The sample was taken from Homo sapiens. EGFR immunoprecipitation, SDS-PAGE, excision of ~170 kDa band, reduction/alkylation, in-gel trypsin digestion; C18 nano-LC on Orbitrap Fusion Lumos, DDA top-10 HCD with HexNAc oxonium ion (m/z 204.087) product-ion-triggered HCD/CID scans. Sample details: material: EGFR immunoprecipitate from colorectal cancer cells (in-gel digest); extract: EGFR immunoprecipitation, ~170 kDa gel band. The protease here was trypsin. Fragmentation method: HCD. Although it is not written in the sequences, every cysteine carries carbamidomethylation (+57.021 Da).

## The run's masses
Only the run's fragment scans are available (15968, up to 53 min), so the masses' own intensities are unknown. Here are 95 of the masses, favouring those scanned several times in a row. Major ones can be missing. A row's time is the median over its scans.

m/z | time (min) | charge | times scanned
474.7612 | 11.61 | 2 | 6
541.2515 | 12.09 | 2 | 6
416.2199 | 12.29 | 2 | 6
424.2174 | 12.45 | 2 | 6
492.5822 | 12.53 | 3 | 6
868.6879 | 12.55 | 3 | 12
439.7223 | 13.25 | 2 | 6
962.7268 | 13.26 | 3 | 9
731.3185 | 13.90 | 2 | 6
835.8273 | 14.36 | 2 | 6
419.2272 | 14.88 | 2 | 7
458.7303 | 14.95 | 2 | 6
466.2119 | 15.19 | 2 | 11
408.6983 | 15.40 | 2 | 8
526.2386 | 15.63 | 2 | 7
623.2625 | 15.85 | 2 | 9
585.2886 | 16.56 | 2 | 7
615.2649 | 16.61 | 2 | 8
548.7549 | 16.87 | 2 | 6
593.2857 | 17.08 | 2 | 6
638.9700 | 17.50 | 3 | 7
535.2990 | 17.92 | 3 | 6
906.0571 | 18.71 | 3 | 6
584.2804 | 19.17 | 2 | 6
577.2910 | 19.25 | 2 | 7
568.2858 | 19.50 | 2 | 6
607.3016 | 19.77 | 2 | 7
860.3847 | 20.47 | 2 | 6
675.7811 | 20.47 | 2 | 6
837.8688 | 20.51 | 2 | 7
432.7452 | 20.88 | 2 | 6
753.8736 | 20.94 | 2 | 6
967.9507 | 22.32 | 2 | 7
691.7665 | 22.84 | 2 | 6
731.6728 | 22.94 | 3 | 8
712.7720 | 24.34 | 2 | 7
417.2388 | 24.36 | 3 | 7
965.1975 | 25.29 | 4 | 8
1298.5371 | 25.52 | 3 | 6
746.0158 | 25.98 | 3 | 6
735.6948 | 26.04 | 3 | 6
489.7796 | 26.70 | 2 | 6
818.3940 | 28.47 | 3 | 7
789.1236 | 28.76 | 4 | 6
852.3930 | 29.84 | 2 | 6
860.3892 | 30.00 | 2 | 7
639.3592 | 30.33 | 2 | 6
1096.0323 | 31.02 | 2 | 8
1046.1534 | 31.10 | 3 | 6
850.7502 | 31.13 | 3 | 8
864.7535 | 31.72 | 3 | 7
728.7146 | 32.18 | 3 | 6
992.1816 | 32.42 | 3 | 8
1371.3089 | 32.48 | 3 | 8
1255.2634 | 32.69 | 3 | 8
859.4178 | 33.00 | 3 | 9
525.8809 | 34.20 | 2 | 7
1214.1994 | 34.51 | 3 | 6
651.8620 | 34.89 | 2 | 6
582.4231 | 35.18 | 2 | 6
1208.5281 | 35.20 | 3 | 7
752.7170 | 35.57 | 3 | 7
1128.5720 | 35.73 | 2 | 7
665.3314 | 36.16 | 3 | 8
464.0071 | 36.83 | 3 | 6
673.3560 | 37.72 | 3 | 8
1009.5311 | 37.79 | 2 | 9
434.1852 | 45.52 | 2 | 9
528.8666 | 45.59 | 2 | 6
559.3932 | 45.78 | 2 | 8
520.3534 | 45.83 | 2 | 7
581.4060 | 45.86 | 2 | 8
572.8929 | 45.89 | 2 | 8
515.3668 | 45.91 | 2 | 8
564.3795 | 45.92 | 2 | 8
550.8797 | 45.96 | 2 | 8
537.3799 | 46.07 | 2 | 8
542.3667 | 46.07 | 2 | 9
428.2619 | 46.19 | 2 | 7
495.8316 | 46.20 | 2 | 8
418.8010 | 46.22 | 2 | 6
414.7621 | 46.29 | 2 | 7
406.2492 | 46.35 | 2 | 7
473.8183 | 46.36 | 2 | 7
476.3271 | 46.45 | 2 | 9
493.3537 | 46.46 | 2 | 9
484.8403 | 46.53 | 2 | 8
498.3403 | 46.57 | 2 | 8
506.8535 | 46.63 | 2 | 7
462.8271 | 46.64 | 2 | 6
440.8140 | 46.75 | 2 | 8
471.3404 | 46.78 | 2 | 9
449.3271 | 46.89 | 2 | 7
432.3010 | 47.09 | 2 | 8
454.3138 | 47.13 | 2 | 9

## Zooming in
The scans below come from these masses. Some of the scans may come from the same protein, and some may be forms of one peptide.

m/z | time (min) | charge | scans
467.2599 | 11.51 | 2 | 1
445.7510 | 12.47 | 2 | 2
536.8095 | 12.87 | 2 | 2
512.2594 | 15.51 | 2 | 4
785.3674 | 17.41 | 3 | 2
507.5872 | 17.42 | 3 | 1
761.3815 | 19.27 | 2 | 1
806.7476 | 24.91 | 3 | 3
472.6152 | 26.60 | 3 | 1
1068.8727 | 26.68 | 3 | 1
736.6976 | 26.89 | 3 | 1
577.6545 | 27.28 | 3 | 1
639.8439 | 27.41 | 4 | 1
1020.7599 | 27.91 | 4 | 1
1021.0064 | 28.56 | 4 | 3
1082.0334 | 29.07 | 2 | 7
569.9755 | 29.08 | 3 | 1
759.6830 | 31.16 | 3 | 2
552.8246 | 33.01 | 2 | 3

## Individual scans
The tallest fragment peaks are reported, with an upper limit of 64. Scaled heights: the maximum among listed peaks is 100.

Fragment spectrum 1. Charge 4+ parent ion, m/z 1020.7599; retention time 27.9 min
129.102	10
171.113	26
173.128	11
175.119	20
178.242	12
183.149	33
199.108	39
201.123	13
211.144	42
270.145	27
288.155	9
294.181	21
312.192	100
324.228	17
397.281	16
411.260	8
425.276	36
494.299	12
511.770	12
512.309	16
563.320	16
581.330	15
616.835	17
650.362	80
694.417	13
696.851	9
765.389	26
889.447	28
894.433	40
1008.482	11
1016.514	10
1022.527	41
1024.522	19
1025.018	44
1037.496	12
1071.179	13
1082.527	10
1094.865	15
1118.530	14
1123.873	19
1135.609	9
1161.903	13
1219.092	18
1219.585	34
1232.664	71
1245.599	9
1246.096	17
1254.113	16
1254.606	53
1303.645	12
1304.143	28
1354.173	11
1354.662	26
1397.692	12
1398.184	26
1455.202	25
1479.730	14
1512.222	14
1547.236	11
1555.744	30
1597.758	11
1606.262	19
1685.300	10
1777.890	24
ID: TPLLSSLSATSNNSTVACIDRNGLQSCPIKEDSFLQR (99%)
Assigned peaks: y1 = 175.119; y5 = 650.362; y6 = 765.389; y7 = 894.433; y8 = 1022.527; y8²⁺ = 511.770; y9 = 1135.609; y10 = 1232.664; y10²⁺ = 616.835; y11²⁺ = 696.851; y12 = 1479.730; y15 = 1777.890; y15²⁺ = 889.447; y17²⁺ = 1024.522; y21²⁺ = 1254.113; y22²⁺ = 1303.645; y23²⁺ = 1354.173; y24²⁺ = 1397.692; b2 = 199.108; b3 = 312.192; b4 = 425.276; b5 = 512.309; y21-NH3²⁺ = 1245.599; b3-H2O = 294.181; b5-H2O = 494.299; b6-H2O = 581.330; b7-H2O = 694.417; a2 = 171.113; a4 = 397.281; internal-LS-CO = 173.128; internal-PL-CO = 183.149; internal-LS = 201.123; internal-PL = 211.144; internal-LSS-H2O = 270.145; internal-LSS = 288.155; internal-PLL = 324.228; internal-PLLS = 411.260; y17²⁺+i = 1025.018; y21-NH3²⁺+i = 1246.096; y22²⁺+i = 1304.143; y24²⁺+i = 1398.184

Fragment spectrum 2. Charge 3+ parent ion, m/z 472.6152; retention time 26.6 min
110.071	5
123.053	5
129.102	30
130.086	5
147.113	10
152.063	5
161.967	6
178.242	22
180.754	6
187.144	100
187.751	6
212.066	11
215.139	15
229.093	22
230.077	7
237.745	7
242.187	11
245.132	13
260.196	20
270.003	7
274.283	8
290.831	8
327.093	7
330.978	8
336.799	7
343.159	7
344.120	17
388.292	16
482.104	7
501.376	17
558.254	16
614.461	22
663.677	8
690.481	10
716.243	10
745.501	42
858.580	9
ID: TLNNDIMLIKLK (99%)
Assigned peaks: y1 = 147.113; y2 = 260.196; y3 = 388.292; y4 = 501.376; y5 = 614.461; y6 = 745.501; y7 = 858.580; b2 = 215.139; b5 = 558.254; y1-H2O = 129.102; y1-NH3 = 130.086; y2-H2O = 242.187; a2 = 187.144; internal-NN = 229.093; internal-ND = 230.077; internal-IM = 245.132; internal-NDI = 343.159; internal-NND = 344.120

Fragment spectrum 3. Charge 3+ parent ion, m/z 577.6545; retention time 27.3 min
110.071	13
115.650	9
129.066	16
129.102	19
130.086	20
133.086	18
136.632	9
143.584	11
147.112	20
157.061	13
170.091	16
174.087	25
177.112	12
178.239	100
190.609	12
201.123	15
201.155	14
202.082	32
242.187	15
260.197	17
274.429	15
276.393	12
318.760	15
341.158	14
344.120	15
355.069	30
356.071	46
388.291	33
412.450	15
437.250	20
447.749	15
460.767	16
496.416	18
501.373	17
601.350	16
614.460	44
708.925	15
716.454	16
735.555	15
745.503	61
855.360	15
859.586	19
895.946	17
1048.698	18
Relative to scan 2, the neutral mass is about 315.12 Da heavier. Recurring here: scan 2's y1, y2, y3, y4, y5 and y6.
ID: NSNTLNNDIMLIKLK (99%)
Assigned peaks: y1 = 147.112; y2 = 260.197; y3 = 388.291; y4 = 501.373; y5 = 614.460; y6 = 745.503; y10²⁺ = 601.350; b2 = 202.082; y1-H2O = 129.102; y1-NH3 = 130.086; y2-H2O = 242.187; b8-H2O = 855.360; a2 = 174.087; internal-NND = 344.120

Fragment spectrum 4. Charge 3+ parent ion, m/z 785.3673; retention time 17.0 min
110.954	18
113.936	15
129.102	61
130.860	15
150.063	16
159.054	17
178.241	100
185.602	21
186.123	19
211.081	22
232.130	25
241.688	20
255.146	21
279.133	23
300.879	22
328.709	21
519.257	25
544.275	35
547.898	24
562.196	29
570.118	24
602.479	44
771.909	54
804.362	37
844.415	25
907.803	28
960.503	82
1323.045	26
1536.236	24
ID: SGKDGVMEM[+15.9949]NSIEPAKETTTNV (55%) or something else (45%)
Assigned peaks: y2 = 232.130; y9 = 960.503; b6 = 544.275; b8 = 804.362; b3-H2O = 255.146

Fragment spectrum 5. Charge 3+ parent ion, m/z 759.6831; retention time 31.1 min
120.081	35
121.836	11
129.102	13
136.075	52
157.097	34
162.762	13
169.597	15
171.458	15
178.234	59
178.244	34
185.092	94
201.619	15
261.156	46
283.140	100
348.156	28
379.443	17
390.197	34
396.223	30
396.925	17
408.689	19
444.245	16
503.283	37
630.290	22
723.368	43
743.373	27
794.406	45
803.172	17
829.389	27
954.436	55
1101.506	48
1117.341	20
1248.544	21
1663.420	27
ID: [+26.0157]-SAYPGQITSNMFCAGYLEGGK (80%) or something else (20%)
Assigned peaks: y3 = 261.156; y4 = 390.197; y5 = 503.283; y7 = 723.368; y8 = 794.406; y9 = 954.436; y10 = 1101.506; b2 = 185.092; b3 = 348.156; b6 = 630.290; b7 = 743.373; y1-H2O = 129.102; a2 = 157.097; internal-PGQ = 283.140; internal-PGQI = 396.223; F immonium = 120.081; Y immonium = 136.075

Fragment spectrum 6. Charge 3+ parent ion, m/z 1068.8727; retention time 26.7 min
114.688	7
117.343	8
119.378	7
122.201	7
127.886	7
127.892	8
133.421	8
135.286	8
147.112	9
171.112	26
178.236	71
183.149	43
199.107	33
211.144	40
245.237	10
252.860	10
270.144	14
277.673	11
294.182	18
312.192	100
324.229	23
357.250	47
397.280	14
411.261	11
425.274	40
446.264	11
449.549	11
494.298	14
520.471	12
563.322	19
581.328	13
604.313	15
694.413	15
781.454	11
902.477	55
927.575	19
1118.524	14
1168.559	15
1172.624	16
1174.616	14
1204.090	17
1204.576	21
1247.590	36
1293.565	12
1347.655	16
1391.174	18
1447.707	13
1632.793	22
Relative to scan 1, this peptide measures about 875.41 Da lighter. Shared peaks include that scan's b2, b3 and b4. Moved by the same mass: that scan's y8 to 147.112 (y1 here), y10 to 357.250 (y3 here), y12 to 604.313 (y5 here), y15 to 902.477 (y8 here).
ID: TPLLSSLSATSNNSTVACIDRNGLQSCPIK (90%)
Assigned peaks: y1 = 147.112; y3 = 357.250; y5 = 604.313; y8 = 902.477; b2 = 199.107; b3 = 312.192; b4 = 425.274; b12 = 1172.624; b3-H2O = 294.182; b5-H2O = 494.298; b6-H2O = 581.328; b7-H2O = 694.413; b8-H2O = 781.454; a2 = 171.112; a4 = 397.280; internal-PL-CO = 183.149; internal-PL = 211.144; internal-PLL = 324.229; internal-PLLS = 411.261

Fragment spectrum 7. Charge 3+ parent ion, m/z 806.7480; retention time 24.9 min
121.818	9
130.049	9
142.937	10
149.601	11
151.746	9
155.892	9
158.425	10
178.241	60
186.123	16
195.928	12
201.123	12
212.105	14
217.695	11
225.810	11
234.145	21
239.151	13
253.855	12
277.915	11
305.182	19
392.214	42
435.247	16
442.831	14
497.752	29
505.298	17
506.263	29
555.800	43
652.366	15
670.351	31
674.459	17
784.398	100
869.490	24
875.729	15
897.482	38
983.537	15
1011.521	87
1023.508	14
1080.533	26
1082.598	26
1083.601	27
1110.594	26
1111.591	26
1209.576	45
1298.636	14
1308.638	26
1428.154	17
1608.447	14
ID: VRLGEDNINVVEGNEQFISASK (99%)
Assigned peaks: y2 = 234.145; y3 = 305.182; y4 = 392.214; y5 = 505.298; y6 = 652.366; y9 = 1023.508; y10 = 1080.533; y11 = 1209.576; y12 = 1308.638; b6 = 670.351; b7 = 784.398; b8 = 897.482; b9 = 1011.521; b9²⁺ = 506.263; b10 = 1110.594; b10²⁺ = 555.800; b2-NH3 = 239.151; b9-NH3²⁺ = 497.752; a8 = 869.490; a10 = 1082.598; internal-IS = 201.123; a10+i = 1083.601; b10+i = 1111.591

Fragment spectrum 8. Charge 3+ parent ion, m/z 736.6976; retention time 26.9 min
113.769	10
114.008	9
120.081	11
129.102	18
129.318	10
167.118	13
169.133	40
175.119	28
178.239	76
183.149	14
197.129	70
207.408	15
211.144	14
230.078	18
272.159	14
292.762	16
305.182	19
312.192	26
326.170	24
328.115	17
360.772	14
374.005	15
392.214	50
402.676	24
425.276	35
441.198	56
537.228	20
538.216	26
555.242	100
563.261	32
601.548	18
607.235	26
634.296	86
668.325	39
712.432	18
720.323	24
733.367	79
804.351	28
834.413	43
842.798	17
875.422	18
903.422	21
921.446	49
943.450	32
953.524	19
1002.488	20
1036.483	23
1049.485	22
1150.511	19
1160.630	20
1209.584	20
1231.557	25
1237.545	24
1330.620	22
Against scan 1, this peptide measures about 1871.94 Da lighter. Shared peaks include that scan's b3, b4 and y1.
ID: TPLLSSLSATSNN[+0.9840]STVACIDR (85%) or TPLLSSLSATSN[+0.9840]NSTVACIDR (15%)
Assigned peaks (first sequence): y1 = 175.119; y4 = 563.261; y5 = 634.296; y6 = 733.367; y7 = 834.413; y8 = 921.446; y10 = 1150.511; y11 = 1237.545; b3 = 312.192; b4 = 425.276; b10-H2O = 953.524; internal-LSA = 272.159

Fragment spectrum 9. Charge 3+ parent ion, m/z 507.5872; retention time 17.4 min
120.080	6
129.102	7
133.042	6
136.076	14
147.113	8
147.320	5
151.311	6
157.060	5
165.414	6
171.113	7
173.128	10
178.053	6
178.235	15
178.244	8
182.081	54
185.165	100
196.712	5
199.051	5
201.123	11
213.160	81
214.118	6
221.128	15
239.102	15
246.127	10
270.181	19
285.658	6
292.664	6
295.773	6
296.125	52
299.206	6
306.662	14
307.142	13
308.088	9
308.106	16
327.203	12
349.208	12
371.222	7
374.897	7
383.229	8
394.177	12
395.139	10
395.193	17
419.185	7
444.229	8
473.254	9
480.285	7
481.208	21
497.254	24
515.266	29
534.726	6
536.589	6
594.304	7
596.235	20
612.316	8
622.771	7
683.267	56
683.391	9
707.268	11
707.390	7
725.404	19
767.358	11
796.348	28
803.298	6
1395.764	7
ID: [+42.0106]-CLKAPILSDSSCK (85%) or something else (15%)
Assigned peaks: y1 = 147.113; y2 = 307.142; y3 = 394.177; y4 = 481.208; y5 = 596.235; y6 = 683.267; y7 = 796.348; b3 = 444.229; b4 = 515.266; b5 = 612.316; b5²⁺ = 306.662; b6 = 725.404; y1-H2O = 129.102; b4-H2O = 497.254; b5-H2O = 594.304; b6-H2O = 707.390; C(cam) immonium = 133.042

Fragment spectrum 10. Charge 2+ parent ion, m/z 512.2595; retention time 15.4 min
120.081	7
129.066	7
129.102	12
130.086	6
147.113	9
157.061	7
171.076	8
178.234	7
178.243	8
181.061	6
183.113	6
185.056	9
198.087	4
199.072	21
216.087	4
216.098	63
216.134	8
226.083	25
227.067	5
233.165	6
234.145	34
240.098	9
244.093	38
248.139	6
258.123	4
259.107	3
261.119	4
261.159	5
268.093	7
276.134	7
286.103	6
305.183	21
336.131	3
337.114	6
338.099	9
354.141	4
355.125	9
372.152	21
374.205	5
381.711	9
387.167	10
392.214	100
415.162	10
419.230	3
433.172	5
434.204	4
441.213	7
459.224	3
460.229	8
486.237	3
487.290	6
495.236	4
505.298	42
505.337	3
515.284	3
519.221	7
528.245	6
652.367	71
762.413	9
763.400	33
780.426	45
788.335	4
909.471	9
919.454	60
Relative to scan 7, the neutral mass is about 1394.72 Da lighter. Recurring here: scan 7's y2, y3, y4, y5 and y6.
ID: NEQFISASK (99%)
Assigned peaks: y1 = 147.113; y2 = 234.145; y3 = 305.183; y4 = 392.214; y5 = 505.298; y6 = 652.367; y7 = 780.426; y8 = 909.471; b2 = 244.093; b3 = 372.152; b4 = 519.221; y1-H2O = 129.102; y1-NH3 = 130.086; y2-H2O = 216.134; y4-H2O = 374.205; y5-H2O = 487.290; y7-H2O = 762.413; y7-NH3 = 763.400; y7-H2O²⁺ = 381.711; b2-H2O = 226.083; b2-NH3 = 227.067; b3-H2O = 354.141; b3-NH3 = 355.125; a2 = 216.098; internal-FI-CO = 233.165; internal-QF-CO = 248.139; internal-FI = 261.159; internal-QF = 276.134; internal-FISA = 419.230; F immonium = 120.081

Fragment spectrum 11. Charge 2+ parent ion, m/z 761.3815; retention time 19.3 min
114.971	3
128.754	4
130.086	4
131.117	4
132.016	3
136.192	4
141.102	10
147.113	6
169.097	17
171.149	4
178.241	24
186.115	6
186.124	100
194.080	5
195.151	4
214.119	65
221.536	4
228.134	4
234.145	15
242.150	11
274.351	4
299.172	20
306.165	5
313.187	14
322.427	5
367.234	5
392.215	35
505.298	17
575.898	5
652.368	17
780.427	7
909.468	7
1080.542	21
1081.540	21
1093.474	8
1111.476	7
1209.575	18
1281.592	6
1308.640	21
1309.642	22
Compared with scan 10, the neutral mass is about 498.24 Da heavier. Shared peaks include scan 10's y1, y2, y4, y5, y6, y7 and y8.
ID: NVVEGNEQFISASK (99%)
Assigned peaks: y1 = 147.113; y2 = 234.145; y4 = 392.215; y5 = 505.298; y6 = 652.368; y7 = 780.427; y8 = 909.468; y10 = 1080.542; y11 = 1209.575; y12 = 1308.640; b2 = 214.119; b3 = 313.187; y1-NH3 = 130.086; a2 = 186.124; y10+i = 1081.540; y12+i = 1309.642

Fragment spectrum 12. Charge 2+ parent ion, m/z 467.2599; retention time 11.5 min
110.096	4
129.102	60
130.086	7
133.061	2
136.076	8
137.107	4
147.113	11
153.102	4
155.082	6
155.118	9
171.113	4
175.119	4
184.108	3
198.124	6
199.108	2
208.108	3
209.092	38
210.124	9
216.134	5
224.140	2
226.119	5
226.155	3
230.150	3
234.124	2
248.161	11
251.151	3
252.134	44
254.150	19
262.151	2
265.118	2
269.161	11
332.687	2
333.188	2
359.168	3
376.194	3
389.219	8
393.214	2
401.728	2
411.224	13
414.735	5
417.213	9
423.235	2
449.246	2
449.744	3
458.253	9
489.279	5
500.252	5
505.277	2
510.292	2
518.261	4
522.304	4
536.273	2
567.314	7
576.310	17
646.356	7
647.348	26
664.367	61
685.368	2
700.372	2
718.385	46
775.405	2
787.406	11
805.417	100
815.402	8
ID: KSAASLNSR (99%)
Assigned peaks: y1 = 175.119; y2 = 262.151; y3 = 376.194; y4 = 489.279; y5 = 576.310; y6 = 647.348; y7 = 718.385; y8 = 805.417; b2 = 216.134; y3-NH3 = 359.168; y7-H2O = 700.372; y8-H2O = 787.406; b2-H2O = 198.124; b2-NH3 = 199.108; b3-H2O = 269.161; parent-H2O²⁺ = 458.253

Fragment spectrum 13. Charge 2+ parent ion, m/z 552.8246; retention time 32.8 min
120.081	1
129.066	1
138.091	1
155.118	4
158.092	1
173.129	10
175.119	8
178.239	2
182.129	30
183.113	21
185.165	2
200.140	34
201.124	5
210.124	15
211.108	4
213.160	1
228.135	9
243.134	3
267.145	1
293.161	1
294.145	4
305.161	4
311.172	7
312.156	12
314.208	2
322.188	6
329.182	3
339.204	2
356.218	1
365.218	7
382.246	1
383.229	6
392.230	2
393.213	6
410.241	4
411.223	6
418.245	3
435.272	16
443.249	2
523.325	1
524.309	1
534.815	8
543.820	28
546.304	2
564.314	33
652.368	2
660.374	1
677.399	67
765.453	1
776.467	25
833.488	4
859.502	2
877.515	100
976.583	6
ID: QVTVLELFR (99%)
Assigned peaks: y1 = 175.119; y2 = 322.188; y3 = 435.272; y4 = 564.314; y5 = 677.399; y5²⁺ = 339.204; y6 = 776.467; y7 = 877.515; y8 = 976.583; b2 = 228.135; b3 = 329.182; y1-NH3 = 158.092; y2-NH3 = 305.161; y3-NH3 = 418.245; y4-H2O = 546.304; y5-NH3 = 660.374; y7-H2O = 859.502; b2-H2O = 210.124; b2-NH3 = 211.108; b3-H2O = 311.172; b3-NH3 = 312.156; b4-H2O = 410.241; b4-NH3 = 411.223; b5-H2O = 523.325; b5-NH3 = 524.309; b6-H2O = 652.368; b7-H2O = 765.453; a2 = 200.140; parent-H2O²⁺ = 543.820; internal-VT-CO = 173.129; internal-VT-H2O = 183.113; internal-VL-CO = 185.165; internal-VT = 201.124; internal-VL = 213.160; internal-LE = 243.134; internal-TVL = 314.208; internal-LEL = 356.218; internal-TVLE = 443.249; F immonium = 120.081

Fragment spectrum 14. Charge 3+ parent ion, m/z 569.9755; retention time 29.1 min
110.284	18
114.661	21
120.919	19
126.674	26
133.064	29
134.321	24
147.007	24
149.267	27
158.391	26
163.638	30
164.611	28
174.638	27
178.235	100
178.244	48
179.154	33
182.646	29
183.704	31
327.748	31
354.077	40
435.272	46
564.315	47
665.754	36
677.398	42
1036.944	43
Compared with scan 13, the neutral mass is about 603.27 Da heavier. The peaks in common include that scan's y3, y4 and y5.
ID: MSQEKQVTVLELFR (60%) or something else (40%)
Assigned peaks: y3 = 435.272; y4 = 564.315; y5 = 677.398

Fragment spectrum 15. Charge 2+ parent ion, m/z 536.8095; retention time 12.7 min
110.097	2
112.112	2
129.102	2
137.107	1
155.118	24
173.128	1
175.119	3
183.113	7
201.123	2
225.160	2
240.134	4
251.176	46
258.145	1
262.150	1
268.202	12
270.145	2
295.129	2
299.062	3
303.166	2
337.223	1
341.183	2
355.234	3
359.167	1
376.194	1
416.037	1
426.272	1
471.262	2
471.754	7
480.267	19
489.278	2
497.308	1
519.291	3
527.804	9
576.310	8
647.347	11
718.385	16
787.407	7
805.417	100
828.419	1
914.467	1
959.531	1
ID: unassigned

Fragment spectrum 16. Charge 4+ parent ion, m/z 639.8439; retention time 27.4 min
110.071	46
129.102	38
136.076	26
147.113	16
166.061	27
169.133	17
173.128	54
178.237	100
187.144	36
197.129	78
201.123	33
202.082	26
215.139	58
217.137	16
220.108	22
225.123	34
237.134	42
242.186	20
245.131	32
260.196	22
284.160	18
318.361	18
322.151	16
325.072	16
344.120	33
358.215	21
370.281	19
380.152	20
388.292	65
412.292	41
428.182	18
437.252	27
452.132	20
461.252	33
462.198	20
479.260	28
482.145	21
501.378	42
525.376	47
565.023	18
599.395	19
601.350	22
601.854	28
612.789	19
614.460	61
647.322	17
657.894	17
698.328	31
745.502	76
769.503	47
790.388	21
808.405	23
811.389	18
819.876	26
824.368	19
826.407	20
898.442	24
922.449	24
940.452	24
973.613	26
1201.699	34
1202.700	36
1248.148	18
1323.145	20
Against scan 3, this peptide measures about 825.40 Da heavier. Recurring here: scan 3's y1, y2, y3, y4, y5, y6 and y10²⁺.
ID: [+42.0106]-SIVHPSYNSNTLNNDIMLIKLK (55%) or something else (45%)
Assigned peaks: y1 = 147.113; y2 = 260.196; y3 = 388.292; y4 = 501.378; y5 = 614.460; y6 = 745.502; y8 = 973.613; y10 = 1201.699; y10²⁺ = 601.350; y11²⁺ = 657.894; b4 = 479.260; b7 = 826.407; b8 = 940.452; y1-H2O = 129.102; y2-H2O = 242.186; y3-H2O = 370.281; b2-H2O = 225.123; b4-H2O = 461.252; b7-H2O = 808.405; b8-H2O = 922.449; b11-H2O²⁺ = 612.789; a2 = 215.139; internal-HPS = 322.151; internal-NND = 344.120; internal-IML = 358.215; internal-PSYN = 462.198; H immonium = 110.071; Y immonium = 136.076; y10²⁺+i = 601.854; y10+i = 1202.700

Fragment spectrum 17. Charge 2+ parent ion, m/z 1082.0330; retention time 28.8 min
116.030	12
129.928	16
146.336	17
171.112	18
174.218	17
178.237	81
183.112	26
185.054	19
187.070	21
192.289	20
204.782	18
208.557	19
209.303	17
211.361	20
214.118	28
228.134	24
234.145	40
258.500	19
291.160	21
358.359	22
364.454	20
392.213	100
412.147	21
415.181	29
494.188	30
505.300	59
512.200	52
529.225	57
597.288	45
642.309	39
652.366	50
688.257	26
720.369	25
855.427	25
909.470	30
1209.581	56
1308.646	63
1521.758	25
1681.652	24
Against scan 7, this peptide measures about 255.17 Da lighter. The peaks in common include scan 7's y2, y4, y5, y6, y11 and y12. Moved by the same mass: that scan's b6 to 415.181 (b4 here), b7 to 529.225 (b5 here), b8 to 642.309 (b6 here), b10 to 855.427 (b8 here).
ID: LGEDNINVVEGNEQFISASK (99%)
Assigned peaks: y2 = 234.145; y4 = 392.213; y5 = 505.300; y6 = 652.366; y8 = 909.470; y11 = 1209.581; y12 = 1308.646; y14 = 1521.758; b2 = 171.112; b4 = 415.181; b5 = 529.225; b6 = 642.309; b8 = 855.427; b5-NH3 = 512.200; internal-GE = 187.070; internal-NV = 214.118; internal-NI = 228.134

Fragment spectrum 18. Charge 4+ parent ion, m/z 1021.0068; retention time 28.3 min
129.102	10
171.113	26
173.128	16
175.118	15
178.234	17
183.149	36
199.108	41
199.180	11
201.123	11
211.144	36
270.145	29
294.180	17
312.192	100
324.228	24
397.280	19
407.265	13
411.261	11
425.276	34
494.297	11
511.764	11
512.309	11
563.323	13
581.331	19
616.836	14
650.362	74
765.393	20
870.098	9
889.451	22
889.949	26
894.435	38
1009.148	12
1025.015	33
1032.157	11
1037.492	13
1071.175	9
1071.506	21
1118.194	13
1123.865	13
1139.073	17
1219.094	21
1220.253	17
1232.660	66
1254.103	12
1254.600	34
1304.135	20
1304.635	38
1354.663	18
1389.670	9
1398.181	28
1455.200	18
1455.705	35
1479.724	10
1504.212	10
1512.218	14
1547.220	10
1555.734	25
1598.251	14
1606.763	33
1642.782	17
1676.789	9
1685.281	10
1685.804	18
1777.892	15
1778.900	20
Compared with scan 1, the neutral mass is about 0.99 Da heavier. Shared peaks include scan 1's y6, y7, y8²⁺, y10, y10²⁺, y12, y15 and y15²⁺. Shifted by that mass, divided by the ion's charge: that scan's y17²⁺ to 1025.015, y21²⁺ to 1254.600, y22²⁺ to 1304.135, y23²⁺ to 1354.663, y24²⁺ to 1398.181.
ID: TPLLSSLSATSNNSTVACIDRN[+0.9840]GLQSCPIKEDSFLQR (95%)
Assigned peaks: y1 = 175.118; y5 = 650.362; y6 = 765.393; y7 = 894.435; y8²⁺ = 511.764; y10 = 1232.660; y10²⁺ = 616.836; y12 = 1479.724; y15 = 1777.892; y15²⁺ = 889.451; y17²⁺ = 1025.015; y19²⁺ = 1139.073; y20²⁺ = 1219.094; y21²⁺ = 1254.600; y22²⁺ = 1304.135; y23²⁺ = 1354.663; y24²⁺ = 1398.181; y25²⁺ = 1455.200; y26²⁺ = 1512.218; y27²⁺ = 1555.734; y27³⁺ = 1037.492; y28³⁺ = 1071.175; y30²⁺ = 1685.281; y30³⁺ = 1123.865; b2 = 199.108; b3 = 312.192; b4 = 425.276; b5 = 512.309; y24-NH3²⁺ = 1389.670; y27-NH3²⁺ = 1547.220; y30-NH3²⁺ = 1676.789; b3-H2O = 294.180; b4-H2O = 407.265; b5-H2O = 494.297; b6-H2O = 581.331; a2 = 171.113; a4 = 397.280; internal-LS-CO = 173.128; internal-PL-CO = 183.149; internal-LS = 201.123; internal-PL = 211.144; internal-PLL = 324.228; internal-PLLS = 411.261; y15²⁺+i = 889.949; y28³⁺+i = 1071.506; y22²⁺+i = 1304.635; y25²⁺+i = 1455.705; y15+i = 1778.900

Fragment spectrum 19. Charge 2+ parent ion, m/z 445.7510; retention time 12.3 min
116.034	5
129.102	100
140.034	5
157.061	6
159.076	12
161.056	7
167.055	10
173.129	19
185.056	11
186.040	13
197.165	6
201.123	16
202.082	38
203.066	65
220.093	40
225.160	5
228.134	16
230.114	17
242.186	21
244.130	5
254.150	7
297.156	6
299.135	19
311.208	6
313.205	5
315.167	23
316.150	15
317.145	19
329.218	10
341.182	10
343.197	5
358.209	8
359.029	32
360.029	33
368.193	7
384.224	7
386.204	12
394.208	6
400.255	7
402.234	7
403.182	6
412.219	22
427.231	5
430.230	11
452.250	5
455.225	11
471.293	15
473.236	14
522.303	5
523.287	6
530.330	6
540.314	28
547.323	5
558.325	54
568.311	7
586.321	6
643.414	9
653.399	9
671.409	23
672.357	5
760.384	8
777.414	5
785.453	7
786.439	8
ID: LKSAASLNS (99%)
Assigned peaks: y2 = 220.093; y8 = 777.414; b2 = 242.186; b3 = 329.218; b4 = 400.255; b5 = 471.293; b6 = 558.325; b7 = 671.409; b8 = 785.453; y2-H2O = 202.082; y2-NH3 = 203.066; y3-H2O = 315.167; y3-NH3 = 316.150; y4-NH3 = 403.182; y5-H2O = 473.236; y8-NH3 = 760.384; b2-NH3 = 225.160; b3-H2O = 311.208; b6-H2O = 540.314; b7-H2O = 653.399; b8-H2O²⁺ = 384.224; a6 = 530.330; a7 = 643.414; internal-SA = 159.076; internal-SL-CO = 173.129; internal-SL = 201.123; internal-LN = 228.134; internal-SAA = 230.114; internal-SAAS = 317.145; internal-AASL = 343.197; internal-KSAA = 358.209; internal-ASLN = 386.204

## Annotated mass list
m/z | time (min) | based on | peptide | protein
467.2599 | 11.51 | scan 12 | KSAASLNSR | PRSS1 of Bos taurus, a contaminant
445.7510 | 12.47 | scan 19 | LKSAASLNS | PRSS1 of Bos taurus, a contaminant
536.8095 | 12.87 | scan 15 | unknown | -
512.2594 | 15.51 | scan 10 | NEQFISASK | PRSS1 of Bos taurus, a contaminant
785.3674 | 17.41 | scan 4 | SGKDGVMEM[+15.9949]NSIEPAKETTTNV (uncertain) | SLC2A3, if the peptide is right
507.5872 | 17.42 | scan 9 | [+42.0106]-CLKAPILSDSSCK | PRSS1 of Bos taurus, a contaminant
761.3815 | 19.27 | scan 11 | NVVEGNEQFISASK | PRSS1 of Bos taurus, a contaminant
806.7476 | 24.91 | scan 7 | VRLGEDNINVVEGNEQFISASK | PRSS1 of Bos taurus, a contaminant
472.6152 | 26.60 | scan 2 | TLNNDIMLIKLK | PRSS1 of Bos taurus, a contaminant
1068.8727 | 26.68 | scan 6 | TPLLSSLSATSNNSTVACIDRNGLQSCPIK | EGFR
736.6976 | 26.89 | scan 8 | TPLLSSLSATSNN[+0.9840]STVACIDR (site uncertain) | EGFR
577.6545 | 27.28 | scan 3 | NSNTLNNDIMLIKLK | PRSS1 of Bos taurus, a contaminant
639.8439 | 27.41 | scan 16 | [+42.0106]-SIVHPSYNSNTLNNDIMLIKLK (uncertain) | PRSS1 of Bos taurus, a contaminant, if the peptide is right
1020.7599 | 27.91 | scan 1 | TPLLSSLSATSNNSTVACIDRNGLQSCPIKEDSFLQR | EGFR
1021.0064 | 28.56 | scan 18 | TPLLSSLSATSNNSTVACIDRN[+0.9840]GLQSCPIKEDSFLQR | EGFR
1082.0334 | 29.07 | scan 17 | LGEDNINVVEGNEQFISASK | PRSS1 of Bos taurus, a contaminant
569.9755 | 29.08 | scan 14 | MSQEKQVTVLELFR (uncertain) | SLC2A3 (or a close relative), if the peptide is right
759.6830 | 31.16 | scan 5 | [+26.0157]-SAYPGQITSNMFCAGYLEGGK (uncertain) | PRSS1 of Bos taurus, a contaminant, if the peptide is right
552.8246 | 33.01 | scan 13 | QVTVLELFR | SLC2A3 (or a close relative)

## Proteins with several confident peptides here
- Scans 1, 6, 8 and 18: 3 peptides of Epidermal growth factor receptor (EGFR, P00533). These scans cover residues 1032-1068 of its 1210 residues.
- Scans 2, 3, 7, 9, 10, 11, 12, 17 and 19: 9 peptides of Serine protease 1 (PRSS1, P00760, Bos taurus), a common contaminant. These scans cover residues 71-92, 100-122 and 160-172 of its 246 residues. Scans 5 and 16 may belong here too.